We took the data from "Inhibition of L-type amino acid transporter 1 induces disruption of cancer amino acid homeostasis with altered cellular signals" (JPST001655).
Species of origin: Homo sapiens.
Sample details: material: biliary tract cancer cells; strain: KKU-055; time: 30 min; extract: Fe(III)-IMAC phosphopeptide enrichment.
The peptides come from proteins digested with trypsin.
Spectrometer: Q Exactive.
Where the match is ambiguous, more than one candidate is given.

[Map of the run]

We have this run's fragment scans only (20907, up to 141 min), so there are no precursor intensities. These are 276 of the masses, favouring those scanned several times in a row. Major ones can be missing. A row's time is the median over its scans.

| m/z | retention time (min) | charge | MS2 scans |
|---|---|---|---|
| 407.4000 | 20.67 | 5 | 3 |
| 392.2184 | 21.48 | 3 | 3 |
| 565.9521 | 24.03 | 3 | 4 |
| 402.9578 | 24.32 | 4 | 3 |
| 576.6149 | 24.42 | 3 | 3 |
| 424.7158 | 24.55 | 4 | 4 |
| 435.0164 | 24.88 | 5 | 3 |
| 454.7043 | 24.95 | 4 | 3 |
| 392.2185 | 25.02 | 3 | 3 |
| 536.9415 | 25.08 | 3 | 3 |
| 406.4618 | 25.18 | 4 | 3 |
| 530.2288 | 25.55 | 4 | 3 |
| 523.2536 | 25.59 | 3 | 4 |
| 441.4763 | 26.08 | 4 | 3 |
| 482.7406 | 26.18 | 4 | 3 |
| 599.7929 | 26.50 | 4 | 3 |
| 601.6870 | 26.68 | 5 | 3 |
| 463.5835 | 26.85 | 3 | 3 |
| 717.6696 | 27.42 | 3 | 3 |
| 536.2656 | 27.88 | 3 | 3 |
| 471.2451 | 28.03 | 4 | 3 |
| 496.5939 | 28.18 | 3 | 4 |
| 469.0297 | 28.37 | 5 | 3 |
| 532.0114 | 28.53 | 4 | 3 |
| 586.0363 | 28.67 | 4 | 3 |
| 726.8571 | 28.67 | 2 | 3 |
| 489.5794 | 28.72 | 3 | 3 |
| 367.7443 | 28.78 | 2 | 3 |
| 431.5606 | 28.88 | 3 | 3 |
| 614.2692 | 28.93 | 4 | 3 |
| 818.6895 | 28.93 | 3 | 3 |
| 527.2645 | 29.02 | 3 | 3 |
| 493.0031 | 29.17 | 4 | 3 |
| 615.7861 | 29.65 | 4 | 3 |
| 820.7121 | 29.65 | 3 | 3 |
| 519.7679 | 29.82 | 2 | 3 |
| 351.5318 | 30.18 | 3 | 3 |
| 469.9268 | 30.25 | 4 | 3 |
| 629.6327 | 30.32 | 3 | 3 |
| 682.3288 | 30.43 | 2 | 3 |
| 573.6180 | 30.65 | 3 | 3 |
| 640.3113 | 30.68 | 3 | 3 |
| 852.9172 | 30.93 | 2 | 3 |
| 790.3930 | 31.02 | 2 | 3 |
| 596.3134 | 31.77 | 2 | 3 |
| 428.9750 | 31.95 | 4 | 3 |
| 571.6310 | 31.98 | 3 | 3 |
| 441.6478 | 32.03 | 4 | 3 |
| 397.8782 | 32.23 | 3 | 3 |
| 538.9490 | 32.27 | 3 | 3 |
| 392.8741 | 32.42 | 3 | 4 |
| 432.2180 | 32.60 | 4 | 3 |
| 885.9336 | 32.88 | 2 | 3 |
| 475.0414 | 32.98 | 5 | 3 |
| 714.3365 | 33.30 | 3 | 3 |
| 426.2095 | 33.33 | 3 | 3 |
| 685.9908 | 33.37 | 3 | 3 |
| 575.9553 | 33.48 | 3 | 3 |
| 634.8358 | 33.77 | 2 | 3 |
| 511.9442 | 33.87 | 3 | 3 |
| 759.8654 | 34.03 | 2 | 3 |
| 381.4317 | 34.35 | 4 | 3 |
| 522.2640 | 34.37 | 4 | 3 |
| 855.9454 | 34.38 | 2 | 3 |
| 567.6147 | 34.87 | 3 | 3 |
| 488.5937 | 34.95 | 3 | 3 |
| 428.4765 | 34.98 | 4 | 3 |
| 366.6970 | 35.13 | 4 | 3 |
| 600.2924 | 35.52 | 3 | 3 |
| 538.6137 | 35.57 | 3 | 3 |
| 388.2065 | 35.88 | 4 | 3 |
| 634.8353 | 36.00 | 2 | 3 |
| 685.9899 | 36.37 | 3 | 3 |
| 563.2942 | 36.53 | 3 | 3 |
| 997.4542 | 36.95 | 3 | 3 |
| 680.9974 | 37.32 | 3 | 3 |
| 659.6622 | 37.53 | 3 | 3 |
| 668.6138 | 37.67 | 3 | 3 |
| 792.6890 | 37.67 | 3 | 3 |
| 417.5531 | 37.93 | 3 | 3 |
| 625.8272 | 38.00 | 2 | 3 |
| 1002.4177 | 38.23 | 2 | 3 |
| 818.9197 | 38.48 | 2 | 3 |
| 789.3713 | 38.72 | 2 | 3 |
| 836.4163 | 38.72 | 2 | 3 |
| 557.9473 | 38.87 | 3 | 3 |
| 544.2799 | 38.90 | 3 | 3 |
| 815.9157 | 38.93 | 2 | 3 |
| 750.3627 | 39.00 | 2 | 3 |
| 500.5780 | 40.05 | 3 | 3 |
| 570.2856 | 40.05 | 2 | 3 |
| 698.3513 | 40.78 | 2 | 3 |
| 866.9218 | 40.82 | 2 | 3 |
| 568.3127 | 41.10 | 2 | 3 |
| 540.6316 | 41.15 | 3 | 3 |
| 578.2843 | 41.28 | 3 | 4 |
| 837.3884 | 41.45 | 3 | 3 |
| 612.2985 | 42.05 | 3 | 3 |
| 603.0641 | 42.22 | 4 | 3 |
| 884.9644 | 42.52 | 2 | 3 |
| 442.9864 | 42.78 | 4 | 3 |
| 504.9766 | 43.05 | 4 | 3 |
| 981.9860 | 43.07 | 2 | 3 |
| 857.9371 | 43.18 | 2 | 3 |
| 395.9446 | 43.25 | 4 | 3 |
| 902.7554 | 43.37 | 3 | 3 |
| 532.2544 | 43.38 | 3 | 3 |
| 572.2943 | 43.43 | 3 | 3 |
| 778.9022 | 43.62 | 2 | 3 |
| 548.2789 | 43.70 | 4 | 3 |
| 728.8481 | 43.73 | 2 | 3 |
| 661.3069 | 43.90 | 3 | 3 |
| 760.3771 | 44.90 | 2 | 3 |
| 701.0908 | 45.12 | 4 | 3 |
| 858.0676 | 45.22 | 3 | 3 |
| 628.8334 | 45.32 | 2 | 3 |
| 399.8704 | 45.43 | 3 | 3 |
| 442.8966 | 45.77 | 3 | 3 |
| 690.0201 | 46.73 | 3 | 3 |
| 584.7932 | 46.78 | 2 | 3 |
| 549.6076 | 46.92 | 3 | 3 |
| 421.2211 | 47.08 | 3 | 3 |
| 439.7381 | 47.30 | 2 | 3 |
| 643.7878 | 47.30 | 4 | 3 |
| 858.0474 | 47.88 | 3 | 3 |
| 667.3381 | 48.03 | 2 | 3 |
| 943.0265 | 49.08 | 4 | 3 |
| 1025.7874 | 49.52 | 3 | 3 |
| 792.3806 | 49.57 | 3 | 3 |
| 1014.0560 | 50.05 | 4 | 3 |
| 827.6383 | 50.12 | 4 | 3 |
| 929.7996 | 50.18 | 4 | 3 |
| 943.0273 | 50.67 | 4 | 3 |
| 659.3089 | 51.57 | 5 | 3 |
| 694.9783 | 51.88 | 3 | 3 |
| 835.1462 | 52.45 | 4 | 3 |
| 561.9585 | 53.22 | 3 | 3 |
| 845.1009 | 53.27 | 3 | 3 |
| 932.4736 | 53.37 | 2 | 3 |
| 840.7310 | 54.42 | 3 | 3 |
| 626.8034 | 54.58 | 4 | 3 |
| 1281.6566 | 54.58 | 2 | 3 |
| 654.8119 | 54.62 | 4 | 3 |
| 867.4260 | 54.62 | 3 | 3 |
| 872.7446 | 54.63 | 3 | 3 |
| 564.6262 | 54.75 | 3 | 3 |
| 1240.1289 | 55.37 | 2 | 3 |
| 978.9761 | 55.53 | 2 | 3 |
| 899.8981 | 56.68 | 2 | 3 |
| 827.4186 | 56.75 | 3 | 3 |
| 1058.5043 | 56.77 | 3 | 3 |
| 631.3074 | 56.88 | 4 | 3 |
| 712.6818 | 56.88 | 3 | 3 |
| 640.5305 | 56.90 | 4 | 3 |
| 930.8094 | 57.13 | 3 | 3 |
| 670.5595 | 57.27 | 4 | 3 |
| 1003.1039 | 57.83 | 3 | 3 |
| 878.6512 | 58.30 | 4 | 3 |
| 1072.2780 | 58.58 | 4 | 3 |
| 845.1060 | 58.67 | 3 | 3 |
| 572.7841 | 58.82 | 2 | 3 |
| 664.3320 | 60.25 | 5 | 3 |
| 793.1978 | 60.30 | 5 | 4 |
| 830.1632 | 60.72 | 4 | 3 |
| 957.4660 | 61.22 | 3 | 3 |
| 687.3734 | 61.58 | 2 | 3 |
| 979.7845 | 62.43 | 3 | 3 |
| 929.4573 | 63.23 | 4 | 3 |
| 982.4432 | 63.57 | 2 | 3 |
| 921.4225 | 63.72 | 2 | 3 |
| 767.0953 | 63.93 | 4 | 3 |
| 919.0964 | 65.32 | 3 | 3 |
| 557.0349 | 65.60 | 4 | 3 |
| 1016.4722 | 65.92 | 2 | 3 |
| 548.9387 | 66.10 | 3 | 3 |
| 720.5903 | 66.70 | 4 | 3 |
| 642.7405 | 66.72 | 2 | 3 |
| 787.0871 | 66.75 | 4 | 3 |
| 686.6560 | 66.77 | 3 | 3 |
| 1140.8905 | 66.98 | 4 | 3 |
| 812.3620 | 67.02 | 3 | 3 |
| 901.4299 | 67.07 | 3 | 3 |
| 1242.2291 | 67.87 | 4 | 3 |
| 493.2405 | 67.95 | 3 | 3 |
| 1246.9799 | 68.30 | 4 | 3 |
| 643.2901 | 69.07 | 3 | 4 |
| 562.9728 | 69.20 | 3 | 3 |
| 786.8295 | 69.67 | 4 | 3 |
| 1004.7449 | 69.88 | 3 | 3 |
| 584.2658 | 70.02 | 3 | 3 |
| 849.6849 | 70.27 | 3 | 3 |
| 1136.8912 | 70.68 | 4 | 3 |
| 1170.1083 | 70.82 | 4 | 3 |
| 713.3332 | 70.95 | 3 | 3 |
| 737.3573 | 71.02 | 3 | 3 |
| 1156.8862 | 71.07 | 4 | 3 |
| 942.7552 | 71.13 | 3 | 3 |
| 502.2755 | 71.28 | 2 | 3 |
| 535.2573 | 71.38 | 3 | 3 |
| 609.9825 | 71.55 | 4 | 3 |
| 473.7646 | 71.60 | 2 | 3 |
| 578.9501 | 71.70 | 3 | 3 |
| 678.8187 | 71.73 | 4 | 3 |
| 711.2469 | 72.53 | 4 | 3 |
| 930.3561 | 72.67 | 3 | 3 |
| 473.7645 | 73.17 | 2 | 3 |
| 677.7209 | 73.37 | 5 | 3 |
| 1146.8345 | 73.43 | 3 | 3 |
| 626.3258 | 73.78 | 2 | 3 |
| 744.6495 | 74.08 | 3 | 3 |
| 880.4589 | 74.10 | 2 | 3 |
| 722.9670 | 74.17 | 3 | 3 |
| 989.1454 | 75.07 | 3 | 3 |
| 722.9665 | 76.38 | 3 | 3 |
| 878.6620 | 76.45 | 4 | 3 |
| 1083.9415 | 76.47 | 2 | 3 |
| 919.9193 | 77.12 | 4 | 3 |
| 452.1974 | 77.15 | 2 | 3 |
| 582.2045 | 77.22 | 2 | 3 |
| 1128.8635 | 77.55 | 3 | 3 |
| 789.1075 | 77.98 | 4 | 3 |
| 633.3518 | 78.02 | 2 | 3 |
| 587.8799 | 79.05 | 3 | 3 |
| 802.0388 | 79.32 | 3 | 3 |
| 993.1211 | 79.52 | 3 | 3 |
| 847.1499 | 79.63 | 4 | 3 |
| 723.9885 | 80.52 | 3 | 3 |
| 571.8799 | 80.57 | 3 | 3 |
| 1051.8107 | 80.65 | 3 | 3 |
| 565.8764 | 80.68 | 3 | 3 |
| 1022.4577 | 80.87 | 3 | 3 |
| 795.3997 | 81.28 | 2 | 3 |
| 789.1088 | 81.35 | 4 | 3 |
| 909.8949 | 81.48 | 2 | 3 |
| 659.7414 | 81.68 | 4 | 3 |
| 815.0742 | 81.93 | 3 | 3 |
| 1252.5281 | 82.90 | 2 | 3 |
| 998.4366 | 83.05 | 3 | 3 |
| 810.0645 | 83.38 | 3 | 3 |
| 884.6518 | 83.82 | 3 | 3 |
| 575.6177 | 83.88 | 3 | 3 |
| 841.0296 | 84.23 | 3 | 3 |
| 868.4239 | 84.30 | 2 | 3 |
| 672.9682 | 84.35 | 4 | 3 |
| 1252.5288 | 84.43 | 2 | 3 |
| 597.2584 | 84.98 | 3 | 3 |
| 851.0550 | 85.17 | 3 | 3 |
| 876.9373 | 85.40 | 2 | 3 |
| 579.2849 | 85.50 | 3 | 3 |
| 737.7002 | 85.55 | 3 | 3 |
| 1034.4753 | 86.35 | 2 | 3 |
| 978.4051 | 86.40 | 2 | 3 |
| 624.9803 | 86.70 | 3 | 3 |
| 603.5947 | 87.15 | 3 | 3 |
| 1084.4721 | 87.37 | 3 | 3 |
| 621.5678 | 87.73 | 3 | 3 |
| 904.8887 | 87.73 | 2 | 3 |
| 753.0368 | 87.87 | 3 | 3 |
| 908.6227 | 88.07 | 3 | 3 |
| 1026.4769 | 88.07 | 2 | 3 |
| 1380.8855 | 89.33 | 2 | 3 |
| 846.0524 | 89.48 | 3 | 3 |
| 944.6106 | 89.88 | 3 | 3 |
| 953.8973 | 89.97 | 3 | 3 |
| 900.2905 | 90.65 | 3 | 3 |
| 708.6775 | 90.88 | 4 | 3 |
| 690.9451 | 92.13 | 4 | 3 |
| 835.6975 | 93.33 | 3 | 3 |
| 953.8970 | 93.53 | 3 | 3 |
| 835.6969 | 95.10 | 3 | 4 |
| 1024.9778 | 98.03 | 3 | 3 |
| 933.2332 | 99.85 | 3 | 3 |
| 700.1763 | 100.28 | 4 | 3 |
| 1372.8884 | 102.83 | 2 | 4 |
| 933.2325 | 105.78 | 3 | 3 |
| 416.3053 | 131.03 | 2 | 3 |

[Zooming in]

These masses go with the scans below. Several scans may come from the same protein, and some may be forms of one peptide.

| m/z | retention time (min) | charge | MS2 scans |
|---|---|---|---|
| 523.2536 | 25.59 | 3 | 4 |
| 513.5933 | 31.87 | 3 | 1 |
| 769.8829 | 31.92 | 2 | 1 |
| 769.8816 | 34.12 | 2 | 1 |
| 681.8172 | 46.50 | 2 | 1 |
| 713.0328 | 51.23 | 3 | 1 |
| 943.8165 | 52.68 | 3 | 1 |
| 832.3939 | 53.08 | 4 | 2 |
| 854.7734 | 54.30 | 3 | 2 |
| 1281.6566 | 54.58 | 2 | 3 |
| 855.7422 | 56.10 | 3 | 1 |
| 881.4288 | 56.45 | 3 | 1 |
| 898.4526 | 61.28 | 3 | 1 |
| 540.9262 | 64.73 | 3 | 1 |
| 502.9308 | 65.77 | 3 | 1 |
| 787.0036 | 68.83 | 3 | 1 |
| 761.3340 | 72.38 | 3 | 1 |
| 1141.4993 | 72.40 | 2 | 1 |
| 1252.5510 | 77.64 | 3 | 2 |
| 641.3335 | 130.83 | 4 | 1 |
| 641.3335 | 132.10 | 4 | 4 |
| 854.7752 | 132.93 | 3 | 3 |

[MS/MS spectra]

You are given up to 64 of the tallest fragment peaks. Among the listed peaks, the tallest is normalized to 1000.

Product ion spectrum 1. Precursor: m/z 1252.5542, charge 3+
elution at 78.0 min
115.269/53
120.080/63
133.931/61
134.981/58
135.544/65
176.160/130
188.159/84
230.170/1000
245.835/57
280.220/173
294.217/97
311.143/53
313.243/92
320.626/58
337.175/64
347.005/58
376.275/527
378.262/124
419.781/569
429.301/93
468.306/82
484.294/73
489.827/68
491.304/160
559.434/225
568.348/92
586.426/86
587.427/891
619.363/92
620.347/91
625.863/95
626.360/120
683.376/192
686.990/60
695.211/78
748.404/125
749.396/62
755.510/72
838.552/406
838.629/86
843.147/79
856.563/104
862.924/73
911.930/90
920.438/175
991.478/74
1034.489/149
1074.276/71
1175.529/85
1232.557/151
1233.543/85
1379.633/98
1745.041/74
Peak identities: none made
Putative IDs: unknown

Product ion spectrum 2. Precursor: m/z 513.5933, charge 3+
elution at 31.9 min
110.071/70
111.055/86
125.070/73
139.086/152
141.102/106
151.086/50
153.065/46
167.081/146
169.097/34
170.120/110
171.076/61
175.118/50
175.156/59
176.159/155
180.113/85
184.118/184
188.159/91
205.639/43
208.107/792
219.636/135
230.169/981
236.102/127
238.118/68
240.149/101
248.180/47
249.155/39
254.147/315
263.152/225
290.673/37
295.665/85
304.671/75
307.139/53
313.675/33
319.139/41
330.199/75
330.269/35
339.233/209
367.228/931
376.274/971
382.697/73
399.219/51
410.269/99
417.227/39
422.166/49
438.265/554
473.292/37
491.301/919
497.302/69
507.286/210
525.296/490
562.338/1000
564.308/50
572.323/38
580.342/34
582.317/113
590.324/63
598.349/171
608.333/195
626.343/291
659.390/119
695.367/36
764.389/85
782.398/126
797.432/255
Peak identities: imm. H = 110.071 | int. PA-CO = 141.102 | int. PA = 169.097 | b1^2 = 184.118 | b2^2 = 219.636 | tag ion = 230.169 | b3-H2O^2 = 254.147 | b3^2 = 263.152 | b4-H2O^2 = 304.671 | b4^2 = 313.675 | y4^2 = 330.199 | a1 = 339.233 | b1 = 367.228 | y1 = 376.274 | a2 = 410.269 | b2 = 438.265 | y2-H2O = 473.292 | y2 = 491.301 | a3 = 497.302 | b3-H2O = 507.286 | b3 = 525.296 | y3 = 562.338 | a4 = 598.349 | b4-H2O = 608.333 | b4 = 626.343 | y4 = 659.390 | b5-H2O = 695.367 | b6-H3PO4 = 782.398
Putative IDs:
- [TMT6plex]-HASTSS[Phospho]PADK[TMT6plex]: 0.60
- [TMT6plex]-HASTS[Phospho]SPADK[TMT6plex]: 0.35
The site of the modification is ambiguous.

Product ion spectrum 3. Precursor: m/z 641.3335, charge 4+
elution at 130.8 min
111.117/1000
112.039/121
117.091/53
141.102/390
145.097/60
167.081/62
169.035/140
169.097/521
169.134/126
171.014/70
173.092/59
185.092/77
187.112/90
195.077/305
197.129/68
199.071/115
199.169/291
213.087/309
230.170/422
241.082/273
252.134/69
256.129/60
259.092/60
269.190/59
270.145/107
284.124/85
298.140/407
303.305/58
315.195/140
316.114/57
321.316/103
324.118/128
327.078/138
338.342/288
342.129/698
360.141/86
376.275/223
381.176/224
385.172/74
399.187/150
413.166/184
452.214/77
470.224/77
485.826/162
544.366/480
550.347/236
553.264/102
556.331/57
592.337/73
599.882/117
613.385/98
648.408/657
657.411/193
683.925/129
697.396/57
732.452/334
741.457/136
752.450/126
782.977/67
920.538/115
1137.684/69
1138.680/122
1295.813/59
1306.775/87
Peak identities: tag ion = 230.170 | b2-H2O = 241.082 | int. TAP-H2O = 252.134 | b2 = 259.092 | int. TAP = 270.145 | int. PAE = 298.140 | b3-H2O = 342.129 | b3 = 360.141 | y1 = 376.275 | int. ETAP = 399.187 | b4-H2O = 413.166 | int. PAETA = 470.224 | y5-H3PO4^2 = 485.826 | y3 = 544.366 | y6-H3PO4^2 = 550.347 | y7-H3PO4^2 = 599.882 | y4-H3PO4 = 613.385 | y8-H3PO4^2 = 648.408 | y9-H3PO4^2 = 683.925 | y8^2 = 697.396 | y10-H3PO4^2 = 732.452 | y11-H3PO4^2 = 782.977 | y8-H3PO4 = 1295.813
Putative IDs:
- [Acetyl]-SETAPAETATPAPVEK[TMT6plex]S[Phospho]PAK[TMT6plex]: 0.99

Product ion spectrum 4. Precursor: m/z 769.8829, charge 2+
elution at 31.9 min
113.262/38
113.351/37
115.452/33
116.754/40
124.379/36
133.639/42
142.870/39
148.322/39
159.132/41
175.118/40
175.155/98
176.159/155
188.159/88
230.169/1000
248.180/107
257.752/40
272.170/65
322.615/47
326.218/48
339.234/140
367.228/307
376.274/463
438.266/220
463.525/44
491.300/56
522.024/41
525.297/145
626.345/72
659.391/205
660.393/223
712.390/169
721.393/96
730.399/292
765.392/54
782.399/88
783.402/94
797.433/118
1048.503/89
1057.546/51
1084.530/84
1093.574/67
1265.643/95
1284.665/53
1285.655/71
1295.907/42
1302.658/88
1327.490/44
Peak identities: tag ion = 230.169 | a1 = 339.234 | b1 = 367.228 | y1 = 376.274 | b2 = 438.266 | y2 = 491.300 | b3 = 525.297 | b4 = 626.345 | y4 = 659.391 | b6-H3PO4 = 782.399
Putative IDs:
- [TMT6plex]-HASTSS[Phospho]PADK[TMT6plex]: 0.80
- [TMT6plex]-HASTS[Phospho]SPADK[TMT6plex]: 0.15
The site of the modification is ambiguous.

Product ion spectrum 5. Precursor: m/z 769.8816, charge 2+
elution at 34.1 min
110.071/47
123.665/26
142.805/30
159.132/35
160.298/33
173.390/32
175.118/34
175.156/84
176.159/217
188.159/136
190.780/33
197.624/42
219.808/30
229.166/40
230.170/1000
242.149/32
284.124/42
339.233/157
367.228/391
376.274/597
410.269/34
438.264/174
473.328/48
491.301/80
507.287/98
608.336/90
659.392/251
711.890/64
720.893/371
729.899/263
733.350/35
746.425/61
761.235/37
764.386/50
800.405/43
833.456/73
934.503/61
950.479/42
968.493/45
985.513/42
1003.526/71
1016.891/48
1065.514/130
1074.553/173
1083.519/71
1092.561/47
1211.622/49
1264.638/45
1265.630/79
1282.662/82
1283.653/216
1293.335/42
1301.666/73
Peak identities: imm. H = 110.071 | tag ion = 230.170 | int. PAD = 284.124 | a1 = 339.233 | b1 = 367.228 | y1 = 376.274 | a2 = 410.269 | b2 = 438.264 | y2 = 491.301 | b3-H3PO4 = 507.287 | b4-H3PO4 = 608.336 | y4 = 659.392 | prec-H3PO4^2 = 720.893 | y5 = 746.425 | y6 = 833.456 | y7 = 934.503 | b8-H3PO4 = 950.479 | y8-H3PO4 = 1003.526 | b9-H3PO4 = 1065.514 | y9-H3PO4 = 1074.553
Putative IDs:
- [TMT6plex]-HAS[Phospho]TSSPADK[TMT6plex]: 0.95

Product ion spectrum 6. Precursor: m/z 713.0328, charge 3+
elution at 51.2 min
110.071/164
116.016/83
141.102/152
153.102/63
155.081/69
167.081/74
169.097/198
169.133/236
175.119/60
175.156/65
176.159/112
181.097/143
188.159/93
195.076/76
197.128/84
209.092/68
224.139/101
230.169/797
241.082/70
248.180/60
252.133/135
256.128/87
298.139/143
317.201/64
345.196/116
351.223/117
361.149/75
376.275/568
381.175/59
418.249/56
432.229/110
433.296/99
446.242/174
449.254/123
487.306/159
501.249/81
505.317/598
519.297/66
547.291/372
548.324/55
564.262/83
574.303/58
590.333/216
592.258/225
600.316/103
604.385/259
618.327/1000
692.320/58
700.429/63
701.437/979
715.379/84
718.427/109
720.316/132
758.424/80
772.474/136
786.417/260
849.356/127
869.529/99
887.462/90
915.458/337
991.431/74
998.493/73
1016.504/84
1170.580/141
Peak identities: int. AP-CO = 141.102 | int. AP = 169.097 | int. PV-CO = 169.133 | int. PV = 197.128 | tag ion = 230.169 | int. PAE = 298.139 | b1 = 317.201 | y4^2 = 351.223 | y1 = 376.275 | a2 = 418.249 | b2 = 446.242 | y2-H2O = 487.306 | y2 = 505.317 | a3 = 519.297 | b3 = 547.291 | a4 = 590.333 | b4-H2O = 600.316 | y3 = 604.385 | b4 = 618.327 | y4 = 701.437 | b5 = 715.379 | a6 = 758.424 | y5 = 772.474 | b6 = 786.417 | y6 = 869.529 | a7 = 887.462 | b7 = 915.458 | b8-H2O = 998.493 | b8 = 1016.504 | b10-H3PO4 = 1170.580
Putative IDs:
- [TMT6plex]-SETAPAETAT[Phospho]PAPVEK[TMT6plex]: 0.98

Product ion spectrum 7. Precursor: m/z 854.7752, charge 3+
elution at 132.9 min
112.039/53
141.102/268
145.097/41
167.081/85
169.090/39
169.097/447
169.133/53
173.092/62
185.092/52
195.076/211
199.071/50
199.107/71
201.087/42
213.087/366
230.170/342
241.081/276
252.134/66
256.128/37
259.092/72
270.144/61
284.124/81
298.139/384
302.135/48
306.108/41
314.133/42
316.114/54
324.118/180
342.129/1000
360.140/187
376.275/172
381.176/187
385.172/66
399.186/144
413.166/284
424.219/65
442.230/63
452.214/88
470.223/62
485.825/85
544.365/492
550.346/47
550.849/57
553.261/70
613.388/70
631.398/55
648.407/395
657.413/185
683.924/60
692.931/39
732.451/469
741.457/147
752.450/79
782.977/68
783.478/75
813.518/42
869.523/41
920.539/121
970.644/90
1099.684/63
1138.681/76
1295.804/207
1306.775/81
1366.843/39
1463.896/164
The same neutral mass as scan 3, at another charge, but 2 min later. Shared peaks include that scan's b2, b3, y1 and y3.
Peak identities: int. AP-CO = 141.102 | int. TA-CO = 145.097 | int. AP = 169.097 | int. TA = 173.092 | int. TP = 199.107 | int. AE = 201.087 | tag ion = 230.170 | b2-H2O = 241.081 | int. TAP-H2O = 252.134 | b2 = 259.092 | int. TAP = 270.144 | int. ETA-H2O = 284.124 | int. PAE = 298.139 | int. ETA = 302.135 | b3-H2O = 342.129 | b3 = 360.140 | y1 = 376.275 | int. ETAP = 399.186 | b4-H2O = 413.166 | int. PAETA = 470.223 | y5-H3PO4^2 = 485.825 | y3 = 544.365 | y6-H3PO4^2 = 550.346 | y6-H3PO4^2+i = 550.849 | y4-H3PO4 = 613.388 | y8-H3PO4^2 = 648.407 | y9-H3PO4^2 = 683.924 | y10-H3PO4^2 = 732.451 | y11-H3PO4^2 = 782.977 | y11-H3PO4^2+i = 783.478 | y5-H3PO4 = 970.644 | y6-H3PO4 = 1099.684 | y8-H3PO4 = 1295.804 | y9-H3PO4 = 1366.843 | y10-H3PO4 = 1463.896
Putative IDs:
- [Acetyl]-SETAPAETATPAPVEK[TMT6plex]S[Phospho]PAK[TMT6plex]: 0.99

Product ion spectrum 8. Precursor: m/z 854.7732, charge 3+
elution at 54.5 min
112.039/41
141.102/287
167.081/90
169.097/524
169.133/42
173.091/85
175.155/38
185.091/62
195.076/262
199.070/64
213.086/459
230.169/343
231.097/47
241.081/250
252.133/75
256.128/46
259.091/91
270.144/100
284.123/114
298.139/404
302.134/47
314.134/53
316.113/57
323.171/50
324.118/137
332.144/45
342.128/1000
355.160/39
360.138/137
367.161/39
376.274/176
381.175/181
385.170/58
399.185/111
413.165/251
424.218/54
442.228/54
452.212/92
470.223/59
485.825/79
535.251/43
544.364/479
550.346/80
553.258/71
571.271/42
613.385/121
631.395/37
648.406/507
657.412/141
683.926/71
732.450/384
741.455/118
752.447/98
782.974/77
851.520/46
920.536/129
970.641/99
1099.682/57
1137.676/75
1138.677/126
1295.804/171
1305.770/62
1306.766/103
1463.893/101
Same precursor as scan 7, but 78 min earlier. Shared peaks include scan 7's b2, b3, y1 and y3.
Peak identities: int. AP-CO = 141.102 | int. AP = 169.097 | int. TA = 173.091 | tag ion = 230.169 | a2 = 231.097 | b2-H2O = 241.081 | int. TAP-H2O = 252.133 | b2 = 259.091 | int. TAP = 270.144 | int. ETA-H2O = 284.123 | int. PAE = 298.139 | int. ETA = 302.134 | a3 = 332.144 | b3-H2O = 342.128 | b3 = 360.138 | y1 = 376.274 | int. ETAP = 399.185 | b4-H2O = 413.165 | int. PAETA = 470.223 | y5-H3PO4^2 = 485.825 | y3 = 544.364 | y6-H3PO4^2 = 550.346 | int. PAETAT = 571.271 | y4-H3PO4 = 613.385 | y8-H3PO4^2 = 648.406 | y9-H3PO4^2 = 683.926 | y10-H3PO4^2 = 732.450 | y11-H3PO4^2 = 782.974 | int. PAPVEK[TMT6plex] = 851.520 | y5-H3PO4 = 970.641 | y6-H3PO4 = 1099.682 | y8-H3PO4 = 1295.804 | y10-H3PO4 = 1463.893
Putative IDs:
- [Acetyl]-SETAPAETATPAPVEK[TMT6plex]S[Phospho]PAK[TMT6plex]: 0.99

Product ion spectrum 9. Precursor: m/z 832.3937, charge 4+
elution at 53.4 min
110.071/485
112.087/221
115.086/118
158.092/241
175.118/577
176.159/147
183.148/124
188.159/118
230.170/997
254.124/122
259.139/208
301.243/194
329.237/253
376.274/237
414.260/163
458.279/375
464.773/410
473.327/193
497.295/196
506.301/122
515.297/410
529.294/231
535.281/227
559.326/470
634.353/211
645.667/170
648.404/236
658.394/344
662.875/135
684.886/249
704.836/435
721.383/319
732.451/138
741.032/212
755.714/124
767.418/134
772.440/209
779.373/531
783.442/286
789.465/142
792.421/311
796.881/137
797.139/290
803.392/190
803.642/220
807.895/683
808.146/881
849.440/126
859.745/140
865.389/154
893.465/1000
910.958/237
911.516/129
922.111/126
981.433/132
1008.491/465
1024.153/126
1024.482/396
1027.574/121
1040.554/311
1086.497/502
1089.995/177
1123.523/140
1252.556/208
Peak identities: imm. H = 110.071 | imm. R-NH3 = 112.087 | y1-NH3 = 158.092 | y1 = 175.118 | tag ion = 230.170 | y2-NH3 = 259.139 | a1 = 301.243 | b1 = 329.237 | b2 = 458.279 | b6^2 = 464.773 | b7^2 = 529.294 | y5 = 535.281 | b3 = 559.326 | y6 = 634.353 | b4 = 658.394 | b10^2 = 684.886 | y13^2 = 704.836 | y7 = 721.383 | b5 = 772.440 | y8 = 792.421 | prec-H3PO4^4 = 807.895 | prec-H3PO4^4+i = 808.146 | y16-H3PO4^2 = 865.389 | y9 = 893.465 | b14-H3PO4^2 = 910.958 | b6-NH3 = 911.516 | y18-H3PO4^2 = 981.433 | y10 = 1008.491 | b7-NH3 = 1040.554 | y20-H3PO4^2 = 1086.497 | y11 = 1123.523 | y12 = 1252.556
Putative IDs:
- [TMT6plex]-VETVNREPLTMHS[Phospho]DREDDTASVSTATR: 0.95

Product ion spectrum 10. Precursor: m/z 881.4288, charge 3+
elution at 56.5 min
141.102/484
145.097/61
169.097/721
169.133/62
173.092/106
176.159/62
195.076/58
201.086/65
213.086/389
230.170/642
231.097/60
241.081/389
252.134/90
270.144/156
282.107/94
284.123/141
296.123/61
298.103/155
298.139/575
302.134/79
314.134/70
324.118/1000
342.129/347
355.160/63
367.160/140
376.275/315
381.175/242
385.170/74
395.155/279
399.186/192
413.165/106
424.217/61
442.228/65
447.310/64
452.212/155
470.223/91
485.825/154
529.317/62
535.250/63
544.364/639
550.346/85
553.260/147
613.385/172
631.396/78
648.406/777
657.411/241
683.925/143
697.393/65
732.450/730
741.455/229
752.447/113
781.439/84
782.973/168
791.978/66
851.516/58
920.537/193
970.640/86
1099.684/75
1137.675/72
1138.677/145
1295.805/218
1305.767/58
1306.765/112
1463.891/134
Peak identities: tag ion = 230.170 | b2-H3PO4 = 241.081 | int. TAP-H2O = 252.134 | int. TAP = 270.144 | int. ETA-H2O = 284.123 | int. PAE = 298.139 | int. ETA = 302.134 | b3-H3PO4 = 342.129 | y1 = 376.275 | int. ETAP = 399.186 | b4-H3PO4 = 413.165 | y2 = 447.310 | int. PAETA = 470.223 | y5-H3PO4^2 = 485.825 | y3 = 544.364 | y6-H3PO4^2 = 550.346 | y4-H3PO4 = 613.385 | y8-H3PO4^2 = 648.406 | y9-H3PO4^2 = 683.925 | y8^2 = 697.393 | y10-H3PO4^2 = 732.450 | y10^2 = 781.439 | y11-H3PO4^2 = 782.973 | int. PAPVEK[TMT6plex] = 851.516 | y5-H3PO4 = 970.640 | y6-H3PO4 = 1099.684 | y8-H3PO4 = 1295.805 | y10-H3PO4 = 1463.891
Putative IDs:
- [Acetyl]-S[Phospho]ETAPAETATPAPVEK[TMT6plex]S[Phospho]PAK[TMT6plex]: 0.50
- [Acetyl]-SET[Phospho]APAETATPAPVEK[TMT6plex]S[Phospho]PAK[TMT6plex]: 0.35
- [Acetyl]-SETAPAET[Phospho]ATPAPVEK[TMT6plex]S[Phospho]PAK[TMT6plex]: 0.15
The site of the modification is ambiguous.

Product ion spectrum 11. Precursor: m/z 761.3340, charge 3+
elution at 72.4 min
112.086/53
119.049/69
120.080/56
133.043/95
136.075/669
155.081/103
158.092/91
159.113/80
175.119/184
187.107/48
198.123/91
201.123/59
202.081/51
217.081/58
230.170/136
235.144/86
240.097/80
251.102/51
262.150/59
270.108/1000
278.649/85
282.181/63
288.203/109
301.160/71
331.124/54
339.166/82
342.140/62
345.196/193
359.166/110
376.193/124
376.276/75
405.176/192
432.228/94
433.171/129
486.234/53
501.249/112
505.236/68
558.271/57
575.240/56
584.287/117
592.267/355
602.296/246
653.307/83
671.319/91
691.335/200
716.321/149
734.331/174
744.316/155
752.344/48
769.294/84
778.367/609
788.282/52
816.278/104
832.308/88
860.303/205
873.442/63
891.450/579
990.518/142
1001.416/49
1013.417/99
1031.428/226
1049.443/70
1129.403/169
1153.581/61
Peak identities: imm. R-NH3 = 112.086 | imm. C(cam) = 133.043 | imm. Y = 136.075 | int. PG = 155.081 | y1-NH3 = 158.092 | int. SV-CO = 159.113 | y1 = 175.119 | int. SV = 187.107 | int. LS = 201.123 | int. NS = 202.081 | int. SE = 217.081 | tag ion = 230.170 | y2 = 262.150 | int. PGD = 270.108 | int. SEN = 331.124 | b1 = 345.196 | y3-NH3 = 359.166 | y3 = 376.193 | b2 = 432.228 | int. PGDY = 433.171 | b3-H3PO4 = 501.249 | y4 = 505.236 | y5-NH3 = 575.240 | y5 = 592.267 | b4-H3PO4 = 602.296 | y6 = 691.335 | y7 = 778.367 | a5 = 832.308 | b5 = 860.303 | y8-H2O = 873.442 | y8 = 891.450 | y9 = 990.518 | b8-H3PO4 = 1031.428 | b8 = 1129.403 | y10 = 1153.581
Putative IDs:
- [TMT6plex]-DSS[Phospho]TC[Carbamidomethyl]PGDYVLSVSENSR: 0.70
- [TMT6plex]-DSST[Phospho]C[Carbamidomethyl]PGDYVLSVSENSR: 0.25
The site of the modification is ambiguous.

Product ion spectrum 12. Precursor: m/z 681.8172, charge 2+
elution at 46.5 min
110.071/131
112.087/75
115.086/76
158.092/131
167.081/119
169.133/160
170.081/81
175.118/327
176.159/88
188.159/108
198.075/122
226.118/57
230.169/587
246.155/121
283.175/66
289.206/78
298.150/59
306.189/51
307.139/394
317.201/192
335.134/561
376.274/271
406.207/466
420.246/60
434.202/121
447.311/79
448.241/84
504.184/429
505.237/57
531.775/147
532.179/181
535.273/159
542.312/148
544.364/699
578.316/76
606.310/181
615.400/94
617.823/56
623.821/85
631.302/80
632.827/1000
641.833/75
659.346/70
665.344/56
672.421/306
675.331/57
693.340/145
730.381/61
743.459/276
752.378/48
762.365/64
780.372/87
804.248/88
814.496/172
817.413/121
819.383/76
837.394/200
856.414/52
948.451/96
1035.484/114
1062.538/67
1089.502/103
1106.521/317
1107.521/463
Peak identities: imm. R-NH3 = 112.087 | y1-NH3 = 158.092 | y1 = 175.118 | tag ion = 230.169 | y2 = 246.155 | a1 = 289.206 | b1 = 317.201 | a2 = 420.246 | b2 = 448.241 | b3 = 535.273 | a4 = 578.316 | b4 = 606.310 | prec-H3PO4^2 = 632.827 | y7-H3PO4 = 659.346 | a5 = 665.344 | b5-H2O = 675.331 | b5 = 693.340 | y8-H3PO4 = 730.381 | a6 = 752.378 | b6-H2O = 762.365 | b6 = 780.372 | y9-H3PO4 = 817.413 | b7-H2O = 819.383 | b7 = 837.394 | y10-H3PO4 = 948.451
Putative IDs:
- [TMT6plex]-SMSASSGLS[Phospho]AR: 0.85
- [TMT6plex]-SMSASS[Phospho]GLSAR: 0.10
The site of the modification is ambiguous.

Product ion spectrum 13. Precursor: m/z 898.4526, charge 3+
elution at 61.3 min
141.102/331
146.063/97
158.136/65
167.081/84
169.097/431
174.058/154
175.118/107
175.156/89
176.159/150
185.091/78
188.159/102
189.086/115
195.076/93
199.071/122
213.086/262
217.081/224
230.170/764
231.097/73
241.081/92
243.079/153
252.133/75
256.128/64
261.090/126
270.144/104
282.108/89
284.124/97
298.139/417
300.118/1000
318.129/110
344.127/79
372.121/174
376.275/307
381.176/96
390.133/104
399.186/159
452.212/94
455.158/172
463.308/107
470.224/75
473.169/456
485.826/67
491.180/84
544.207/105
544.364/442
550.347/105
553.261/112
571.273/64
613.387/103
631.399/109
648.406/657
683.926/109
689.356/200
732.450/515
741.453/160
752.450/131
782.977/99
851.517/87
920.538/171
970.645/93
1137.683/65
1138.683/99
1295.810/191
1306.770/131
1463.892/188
Against scan 3, this peptide measures about 131.03 Da heavier. Shared peaks include that scan's y1 and y3. Shifted by that mass: that scan's b2 to 390.133 (b3 here), b3 to 491.180 (b4 here).
Peak identities: a1 = 146.063 | b1 = 174.058 | tag ion = 230.170 | b2-H2O = 243.079 | int. TAP-H2O = 252.133 | b2 = 261.090 | int. TAP = 270.144 | int. PAE = 298.139 | int. SET-H2O = 300.118 | int. SET = 318.129 | b3-H2O = 372.121 | y1 = 376.275 | b3 = 390.133 | int. ETAP = 399.186 | int. PAETA = 470.224 | b4-H2O = 473.169 | y5-H3PO4^2 = 485.826 | b4 = 491.180 | b5-H2O = 544.207 | y3 = 544.364 | y6-H3PO4^2 = 550.347 | int. PAETAT = 571.273 | y4-H3PO4 = 613.387 | y8-H3PO4^2 = 648.406 | y9-H3PO4^2 = 683.926 | y10-H3PO4^2 = 732.450 | y11-H3PO4^2 = 782.977 | int. PAPVEK[TMT6plex] = 851.517 | y5-H3PO4 = 970.645 | y8-H3PO4 = 1295.810 | y10-H3PO4 = 1463.892
Putative IDs:
- [Acetyl]-MSETAPAETATPAPVEK[TMT6plex]S[Phospho]PAK[TMT6plex]: 0.99

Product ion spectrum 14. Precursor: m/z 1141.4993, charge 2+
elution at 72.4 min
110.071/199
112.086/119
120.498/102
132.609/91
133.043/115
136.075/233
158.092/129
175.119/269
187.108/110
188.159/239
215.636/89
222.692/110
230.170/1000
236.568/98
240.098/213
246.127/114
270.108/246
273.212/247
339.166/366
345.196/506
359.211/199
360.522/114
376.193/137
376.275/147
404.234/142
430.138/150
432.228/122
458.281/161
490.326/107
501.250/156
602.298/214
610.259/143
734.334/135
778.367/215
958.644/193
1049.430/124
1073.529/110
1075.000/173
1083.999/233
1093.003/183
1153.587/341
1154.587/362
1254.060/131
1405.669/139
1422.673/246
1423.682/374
Peak identities: imm. R-NH3 = 112.086 | imm. C(cam) = 133.043 | imm. Y = 136.075 | y1-NH3 = 158.092 | y1 = 175.119 | tag ion = 230.170 | int. PGD = 270.108 | b1 = 345.196 | y3 = 376.193 | a2 = 404.234 | int. C[Carbamidomethyl]PGD = 430.138 | b2 = 432.228 | b3-H3PO4 = 501.250 | b4-H3PO4 = 602.298 | y7 = 778.367 | y10 = 1153.587 | y10+i = 1154.587 | y13 = 1422.673 | y13+i = 1423.682
Putative IDs:
- [TMT6plex]-DSS[Phospho]TC[Carbamidomethyl]PGDYVLSVSENSR: 0.65
- [TMT6plex]-DSST[Phospho]C[Carbamidomethyl]PGDYVLSVSENSR: 0.30
The site of the modification is ambiguous.

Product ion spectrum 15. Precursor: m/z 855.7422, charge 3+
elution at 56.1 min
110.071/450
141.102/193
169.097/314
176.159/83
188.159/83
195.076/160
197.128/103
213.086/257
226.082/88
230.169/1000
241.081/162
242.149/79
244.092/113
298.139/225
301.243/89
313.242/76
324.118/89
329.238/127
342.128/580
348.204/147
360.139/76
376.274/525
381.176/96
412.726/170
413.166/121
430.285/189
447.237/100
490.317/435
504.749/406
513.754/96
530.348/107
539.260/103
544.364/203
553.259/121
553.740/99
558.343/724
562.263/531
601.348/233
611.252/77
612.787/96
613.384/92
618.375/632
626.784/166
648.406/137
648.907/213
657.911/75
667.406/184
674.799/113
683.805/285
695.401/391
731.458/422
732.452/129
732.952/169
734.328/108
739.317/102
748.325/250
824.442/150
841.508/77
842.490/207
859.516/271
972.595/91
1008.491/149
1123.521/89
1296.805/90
Peak identities: none made
Putative IDs: no confident match

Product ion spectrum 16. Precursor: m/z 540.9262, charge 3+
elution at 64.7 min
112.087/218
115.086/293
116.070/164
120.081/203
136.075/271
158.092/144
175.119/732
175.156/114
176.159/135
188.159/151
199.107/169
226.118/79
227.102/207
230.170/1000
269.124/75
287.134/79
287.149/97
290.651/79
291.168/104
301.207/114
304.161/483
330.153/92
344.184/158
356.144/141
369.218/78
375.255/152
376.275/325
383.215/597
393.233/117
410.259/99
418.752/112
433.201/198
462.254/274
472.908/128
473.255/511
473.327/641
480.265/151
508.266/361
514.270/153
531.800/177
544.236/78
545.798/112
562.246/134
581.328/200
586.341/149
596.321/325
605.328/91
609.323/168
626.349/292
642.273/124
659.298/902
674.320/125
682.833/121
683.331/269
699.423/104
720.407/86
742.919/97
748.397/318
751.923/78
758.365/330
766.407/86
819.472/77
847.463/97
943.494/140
Peak identities: imm. R-NH3 = 112.087 | imm. F = 120.081 | imm. Y = 136.075 | y1-NH3 = 158.092 | y1 = 175.119 | tag ion = 230.170 | y2-NH3 = 287.134 | y2 = 304.161 | y5^2 = 330.153 | int. PEE = 356.144 | b4-H3PO4^2 = 383.215 | b1 = 393.233 | y3 = 433.201 | b2-H3PO4 = 462.254 | prec-H3PO4^3 = 508.266 | y4-H2O = 544.236 | b7-H3PO4^2 = 545.798 | y4 = 562.246 | b3-H3PO4 = 609.323 | y5-NH3 = 642.273 | y5 = 659.298 | y6 = 758.365
Putative IDs:
- [TMT6plex]-YS[Phospho]FRVPEEER: 0.99

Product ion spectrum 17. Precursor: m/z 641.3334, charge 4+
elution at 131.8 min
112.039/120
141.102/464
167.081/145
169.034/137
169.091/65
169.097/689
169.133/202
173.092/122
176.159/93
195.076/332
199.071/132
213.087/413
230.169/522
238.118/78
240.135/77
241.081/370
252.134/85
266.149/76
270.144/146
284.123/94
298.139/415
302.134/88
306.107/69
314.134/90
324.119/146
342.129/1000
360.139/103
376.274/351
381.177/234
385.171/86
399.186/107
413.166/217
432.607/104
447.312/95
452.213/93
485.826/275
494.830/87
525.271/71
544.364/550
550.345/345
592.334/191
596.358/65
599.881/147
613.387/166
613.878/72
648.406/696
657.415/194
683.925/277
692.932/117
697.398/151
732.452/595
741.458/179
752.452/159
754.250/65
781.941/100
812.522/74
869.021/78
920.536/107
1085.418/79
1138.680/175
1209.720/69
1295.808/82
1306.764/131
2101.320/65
The same precursor as scan 3. Recurring here: scan 3's b3, y1, y3 and y8^2.
Peak identities: int. AP-CO = 141.102 | int. AP = 169.097 | int. TA = 173.092 | tag ion = 230.169 | int. APA = 240.135 | b2-H2O = 241.081 | int. TAP-H2O = 252.134 | int. PAP = 266.149 | int. TAP = 270.144 | int. ETA-H2O = 284.123 | int. PAE = 298.139 | int. ETA = 302.134 | b3-H2O = 342.129 | b3 = 360.139 | y1 = 376.274 | int. ETAP = 399.186 | b4-H2O = 413.166 | y2 = 447.312 | y5-H3PO4^2 = 485.826 | y3 = 544.364 | y6-H3PO4^2 = 550.345 | y7-H3PO4^2 = 599.881 | y4-H3PO4 = 613.387 | y8-H3PO4^2 = 648.406 | y9-H3PO4^2 = 683.925 | y8^2 = 697.398 | y10-H3PO4^2 = 732.452 | y13-H3PO4^2 = 869.021 | y8-H3PO4 = 1295.808
Putative IDs:
- [Acetyl]-SETAPAETATPAPVEK[TMT6plex]S[Phospho]PAK[TMT6plex]: 0.99

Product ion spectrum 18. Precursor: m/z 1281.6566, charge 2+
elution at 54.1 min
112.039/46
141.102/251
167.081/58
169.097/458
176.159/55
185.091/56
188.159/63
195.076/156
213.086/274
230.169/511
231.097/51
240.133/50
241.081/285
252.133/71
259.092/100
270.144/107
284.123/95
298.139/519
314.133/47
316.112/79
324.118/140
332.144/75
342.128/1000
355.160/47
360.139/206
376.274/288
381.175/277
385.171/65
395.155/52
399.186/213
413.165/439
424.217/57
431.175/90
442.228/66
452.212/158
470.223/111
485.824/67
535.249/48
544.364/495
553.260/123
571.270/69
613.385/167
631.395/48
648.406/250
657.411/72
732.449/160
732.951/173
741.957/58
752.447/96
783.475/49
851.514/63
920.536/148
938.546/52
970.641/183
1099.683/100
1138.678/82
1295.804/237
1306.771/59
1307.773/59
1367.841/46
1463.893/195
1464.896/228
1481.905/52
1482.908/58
The same neutral mass as scan 8, in a different charge state and at about the same time. The peaks in common include scan 8's b2, b3, y1 and y3.
Peak identities: int. AP-CO = 141.102 | int. AP = 169.097 | tag ion = 230.169 | a2 = 231.097 | int. APA = 240.133 | b2-H2O = 241.081 | int. TAP-H2O = 252.133 | b2 = 259.092 | int. TAP = 270.144 | int. PAE = 298.139 | a3 = 332.144 | b3-H2O = 342.128 | b3 = 360.139 | y1 = 376.274 | int. ETAP = 399.186 | b4-H2O = 413.165 | b4 = 431.175 | int. PAETA = 470.223 | y3 = 544.364 | int. PAETAT = 571.270 | y4-H3PO4 = 613.385 | y10-H3PO4^2 = 732.449 | y10-H3PO4^2+i = 732.951 | int. PAPVEK[TMT6plex] = 851.514 | y5-H3PO4 = 970.641 | y6-H3PO4 = 1099.683 | y8-H3PO4 = 1295.804 | y10-H3PO4 = 1463.893 | y10-H3PO4+i = 1464.896
Putative IDs:
- [Acetyl]-SETAPAETATPAPVEK[TMT6plex]S[Phospho]PAK[TMT6plex]: 0.99

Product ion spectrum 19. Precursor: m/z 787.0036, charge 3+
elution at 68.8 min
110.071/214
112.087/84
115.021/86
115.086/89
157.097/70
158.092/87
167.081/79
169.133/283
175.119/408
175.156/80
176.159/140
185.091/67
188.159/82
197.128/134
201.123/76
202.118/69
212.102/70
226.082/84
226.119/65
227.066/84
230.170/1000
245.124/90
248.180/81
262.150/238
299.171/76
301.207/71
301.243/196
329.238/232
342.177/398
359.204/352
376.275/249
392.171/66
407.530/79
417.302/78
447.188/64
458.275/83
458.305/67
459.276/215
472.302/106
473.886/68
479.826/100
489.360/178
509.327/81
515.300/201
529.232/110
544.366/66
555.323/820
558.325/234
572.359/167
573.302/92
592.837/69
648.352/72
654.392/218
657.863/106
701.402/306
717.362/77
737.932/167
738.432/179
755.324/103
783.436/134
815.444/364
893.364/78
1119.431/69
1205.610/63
Peak identities: imm. H = 110.071 | imm. R-NH3 = 112.087 | y1-NH3 = 158.092 | y1 = 175.119 | tag ion = 230.170 | b1 = 301.207 | y3 = 392.171 | b3 = 459.276 | y4 = 529.232 | a4 = 544.366 | b4 = 572.359 | b5 = 701.402 | y6 = 755.324 | b6 = 815.444
Putative IDs:
- [TMT6plex]-AASIENVLQDS[Phospho]S[Phospho]PEHC[Carbamidomethyl]GR: 0.99

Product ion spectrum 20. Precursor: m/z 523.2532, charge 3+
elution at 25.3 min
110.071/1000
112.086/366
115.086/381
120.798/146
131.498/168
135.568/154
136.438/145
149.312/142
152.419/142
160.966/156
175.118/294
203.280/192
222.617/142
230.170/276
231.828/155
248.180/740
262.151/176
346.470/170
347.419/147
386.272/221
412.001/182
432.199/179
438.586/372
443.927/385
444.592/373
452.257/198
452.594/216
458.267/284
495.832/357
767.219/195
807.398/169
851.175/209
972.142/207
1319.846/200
Peak identities: none made
Putative IDs: no confident match

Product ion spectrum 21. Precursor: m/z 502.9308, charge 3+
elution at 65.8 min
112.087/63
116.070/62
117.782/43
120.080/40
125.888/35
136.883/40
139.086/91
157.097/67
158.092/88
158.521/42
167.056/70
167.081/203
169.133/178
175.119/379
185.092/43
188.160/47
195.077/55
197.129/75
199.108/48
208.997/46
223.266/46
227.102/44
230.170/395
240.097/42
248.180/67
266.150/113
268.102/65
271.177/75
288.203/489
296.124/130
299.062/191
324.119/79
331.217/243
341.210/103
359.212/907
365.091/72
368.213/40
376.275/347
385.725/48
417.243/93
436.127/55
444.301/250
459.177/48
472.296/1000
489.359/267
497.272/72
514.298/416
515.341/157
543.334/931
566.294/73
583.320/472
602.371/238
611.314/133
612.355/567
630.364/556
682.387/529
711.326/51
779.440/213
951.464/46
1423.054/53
Peak identities: imm. R-NH3 = 112.087 | int. SP-CO = 157.097 | y1-NH3 = 158.092 | int. SP-H2O = 167.081 | int. PV-CO = 169.133 | y1 = 175.119 | int. SP = 185.092 | int. PV = 197.129 | int. PE-CO = 199.108 | int. PE = 227.102 | tag ion = 230.170 | y2-NH3 = 271.177 | y2 = 288.203 | a1 = 331.217 | b1 = 359.212 | y3 = 417.243 | a2 = 444.301 | b2 = 472.296 | y4-NH3 = 497.272 | y4 = 514.298 | a3 = 515.341 | b3 = 543.334 | y5-H3PO4 = 583.320 | a4 = 602.371 | b4-H2O = 612.355 | b4 = 630.364 | y6-H3PO4 = 682.387 | y7-H3PO4 = 779.440
Putative IDs:
- [TMT6plex]-ELASPVS[Phospho]PELR: 0.99

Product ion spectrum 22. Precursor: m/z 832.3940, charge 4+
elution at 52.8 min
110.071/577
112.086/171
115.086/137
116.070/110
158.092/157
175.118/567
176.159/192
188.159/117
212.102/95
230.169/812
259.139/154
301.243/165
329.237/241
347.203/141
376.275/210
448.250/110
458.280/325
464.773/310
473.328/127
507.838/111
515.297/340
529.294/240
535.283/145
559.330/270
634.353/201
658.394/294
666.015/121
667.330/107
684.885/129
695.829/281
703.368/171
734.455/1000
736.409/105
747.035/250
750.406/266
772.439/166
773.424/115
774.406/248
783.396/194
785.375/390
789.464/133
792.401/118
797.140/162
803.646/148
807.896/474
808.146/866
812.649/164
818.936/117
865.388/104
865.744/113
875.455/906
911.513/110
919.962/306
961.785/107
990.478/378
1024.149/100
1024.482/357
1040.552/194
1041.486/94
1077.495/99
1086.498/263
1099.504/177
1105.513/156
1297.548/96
The same precursor as scan 9. A modification may sit on another residue here, which would move the fragments between the two sites. Shared peaks include that scan's b4, b5, b6^2, b7^2, b10^2, y1, y5 and y6.
Peak identities: imm. H = 110.071 | imm. R-NH3 = 112.086 | y1-NH3 = 158.092 | y1 = 175.118 | tag ion = 230.169 | y2-NH3 = 259.139 | a1 = 301.243 | b1 = 329.237 | y3 = 347.203 | y4 = 448.250 | b2 = 458.280 | b6^2 = 464.773 | b7^2 = 529.294 | y5 = 535.283 | b3 = 559.330 | y6 = 634.353 | b4 = 658.394 | b10^2 = 684.885 | y13-H3PO4^2 = 695.829 | y7-H3PO4 = 703.368 | b17^3 = 747.035 | b11^2 = 750.406 | b5 = 772.439 | y8-H3PO4 = 774.406 | b18^3 = 785.375 | prec-H3PO4^4 = 807.896 | prec-H3PO4^4+i = 808.146 | b12^2 = 818.936 | y16-H3PO4^2 = 865.388 | y9-H3PO4 = 875.455 | b6-NH3 = 911.513 | b14^2 = 919.962 | y10-H3PO4 = 990.478 | b7-NH3 = 1040.552 | y20-H3PO4^2 = 1086.498 | y11-H3PO4 = 1105.513
Putative IDs:
- [TMT6plex]-VETVNREPLTMHSDREDDTAS[Phospho]VSTATR: 0.98

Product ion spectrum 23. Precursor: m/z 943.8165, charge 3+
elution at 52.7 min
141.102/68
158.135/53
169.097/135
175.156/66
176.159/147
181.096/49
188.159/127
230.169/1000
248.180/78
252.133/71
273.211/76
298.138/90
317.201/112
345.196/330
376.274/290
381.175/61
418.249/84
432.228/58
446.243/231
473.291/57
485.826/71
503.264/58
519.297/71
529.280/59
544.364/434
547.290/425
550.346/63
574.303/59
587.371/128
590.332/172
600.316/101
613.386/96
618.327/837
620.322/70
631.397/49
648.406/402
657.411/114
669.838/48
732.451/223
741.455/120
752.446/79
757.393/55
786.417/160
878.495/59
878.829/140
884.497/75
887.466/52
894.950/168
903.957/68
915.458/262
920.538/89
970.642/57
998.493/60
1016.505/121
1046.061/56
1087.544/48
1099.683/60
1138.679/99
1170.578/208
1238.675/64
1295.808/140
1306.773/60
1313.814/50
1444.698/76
Relative to scan 6, the neutral mass is about 692.35 Da heavier. Shared peaks include that scan's b1, b2, b3, b4, b6, b7, b8 and y1.
Peak identities: int. AP-CO = 141.102 | int. AP = 169.097 | tag ion = 230.169 | int. PAE = 298.138 | b1 = 317.201 | y1 = 376.274 | a2 = 418.249 | b2 = 446.243 | y5-H3PO4^2 = 485.826 | a3 = 519.297 | b3-H2O = 529.280 | y3 = 544.364 | b3 = 547.290 | y6-H3PO4^2 = 550.346 | y6-H2O^2 = 590.332 | b4-H2O = 600.316 | y4-H3PO4 = 613.386 | b4 = 618.327 | y8-H3PO4^2 = 648.406 | y10-H3PO4^2 = 732.451 | b6 = 786.417 | a7 = 887.466 | b7 = 915.458 | y5-H3PO4 = 970.642 | b8-H2O = 998.493 | b8 = 1016.505 | b9 = 1087.544 | y6-H3PO4 = 1099.683 | b10-H3PO4 = 1170.578 | y8-H3PO4 = 1295.808
Putative IDs:
- [TMT6plex]-SETAPAETAT[Phospho]PAPVEK[TMT6plex]S[Phospho]PAK[TMT6plex]: 0.99

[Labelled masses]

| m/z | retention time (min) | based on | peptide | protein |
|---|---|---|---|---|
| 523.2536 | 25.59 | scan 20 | unknown | - |
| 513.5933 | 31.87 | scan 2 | [TMT6plex]-HASTSS[Phospho]PADK[TMT6plex] (site uncertain) | UBR4 |
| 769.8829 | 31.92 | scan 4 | [TMT6plex]-HASTSS[Phospho]PADK[TMT6plex] (site uncertain) | UBR4 |
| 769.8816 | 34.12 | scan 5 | [TMT6plex]-HAS[Phospho]TSSPADK[TMT6plex] | UBR4 |
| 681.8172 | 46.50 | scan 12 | [TMT6plex]-SMSASSGLS[Phospho]AR (site uncertain) | CDC42BPA |
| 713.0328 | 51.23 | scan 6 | [TMT6plex]-SETAPAETAT[Phospho]PAPVEK[TMT6plex] | H1-5 |
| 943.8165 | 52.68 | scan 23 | [TMT6plex]-SETAPAETAT[Phospho]PAPVEK[TMT6plex]S[Phospho]PAK[TMT6plex] | H1-5 |
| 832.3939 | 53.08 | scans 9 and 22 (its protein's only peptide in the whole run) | [TMT6plex]-VETVNREPLTMHSDREDDTAS[Phospho]VSTATR | KIRREL1 (rests on one peptide) |
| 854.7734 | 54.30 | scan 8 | [Acetyl]-SETAPAETATPAPVEK[TMT6plex]S[Phospho]PAK[TMT6plex] | H1-5 |
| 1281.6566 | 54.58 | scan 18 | [Acetyl]-SETAPAETATPAPVEK[TMT6plex]S[Phospho]PAK[TMT6plex] | H1-5 |
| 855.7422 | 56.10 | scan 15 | unknown | - |
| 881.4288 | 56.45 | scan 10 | [Acetyl]-S[Phospho]ETAPAETATPAPVEK[TMT6plex]S[Phospho]PAK[TMT6plex] (site uncertain) | H1-5 |
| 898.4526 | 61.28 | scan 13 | [Acetyl]-MSETAPAETATPAPVEK[TMT6plex]S[Phospho]PAK[TMT6plex] | H1-5 |
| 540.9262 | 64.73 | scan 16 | [TMT6plex]-YS[Phospho]FRVPEEER | CDC42BPA |
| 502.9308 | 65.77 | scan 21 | [TMT6plex]-ELASPVS[Phospho]PELR | UBR4 |
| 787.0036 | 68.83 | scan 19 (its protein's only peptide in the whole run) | [TMT6plex]-AASIENVLQDS[Phospho]S[Phospho]PEHC[Carbamidomethyl]GR | MGRN1 (rests on one peptide) |
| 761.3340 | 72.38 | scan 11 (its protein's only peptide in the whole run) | [TMT6plex]-DSS[Phospho]TC[Carbamidomethyl]PGDYVLSVSENSR (site uncertain) | CRKL (rests on one peptide) |
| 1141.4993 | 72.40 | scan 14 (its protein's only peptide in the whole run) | [TMT6plex]-DSS[Phospho]TC[Carbamidomethyl]PGDYVLSVSENSR (site uncertain) | CRKL (rests on one peptide) |
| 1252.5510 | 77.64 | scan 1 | unknown | - |
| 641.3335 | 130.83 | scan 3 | [Acetyl]-SETAPAETATPAPVEK[TMT6plex]S[Phospho]PAK[TMT6plex] | H1-5 |
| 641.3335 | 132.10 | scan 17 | [Acetyl]-SETAPAETATPAPVEK[TMT6plex]S[Phospho]PAK[TMT6plex] | H1-5 |
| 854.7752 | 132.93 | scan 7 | [Acetyl]-SETAPAETATPAPVEK[TMT6plex]S[Phospho]PAK[TMT6plex] | H1-5 |

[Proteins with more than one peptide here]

- Scans 2, 4, 5 and 21: 2 peptides of E3 ubiquitin-protein ligase UBR4 (UBR4, Q5T4S7). These scans cover residues 175-185 and 1758-1767 of its 5183 residues.
- Scans 3, 6, 7, 8, 10, 13, 17, 18 and 23: 3 peptides of Histone H1.5 (H1-5, P16401). These scans cover residues 1-21 of its 226 residues.
- Scans 12 and 16: 2 peptides of Serine/threonine-protein kinase MRCK alpha (CDC42BPA, Q5VT25). These scans cover residues 1544-1553 and 1627-1637 of its 1732 residues.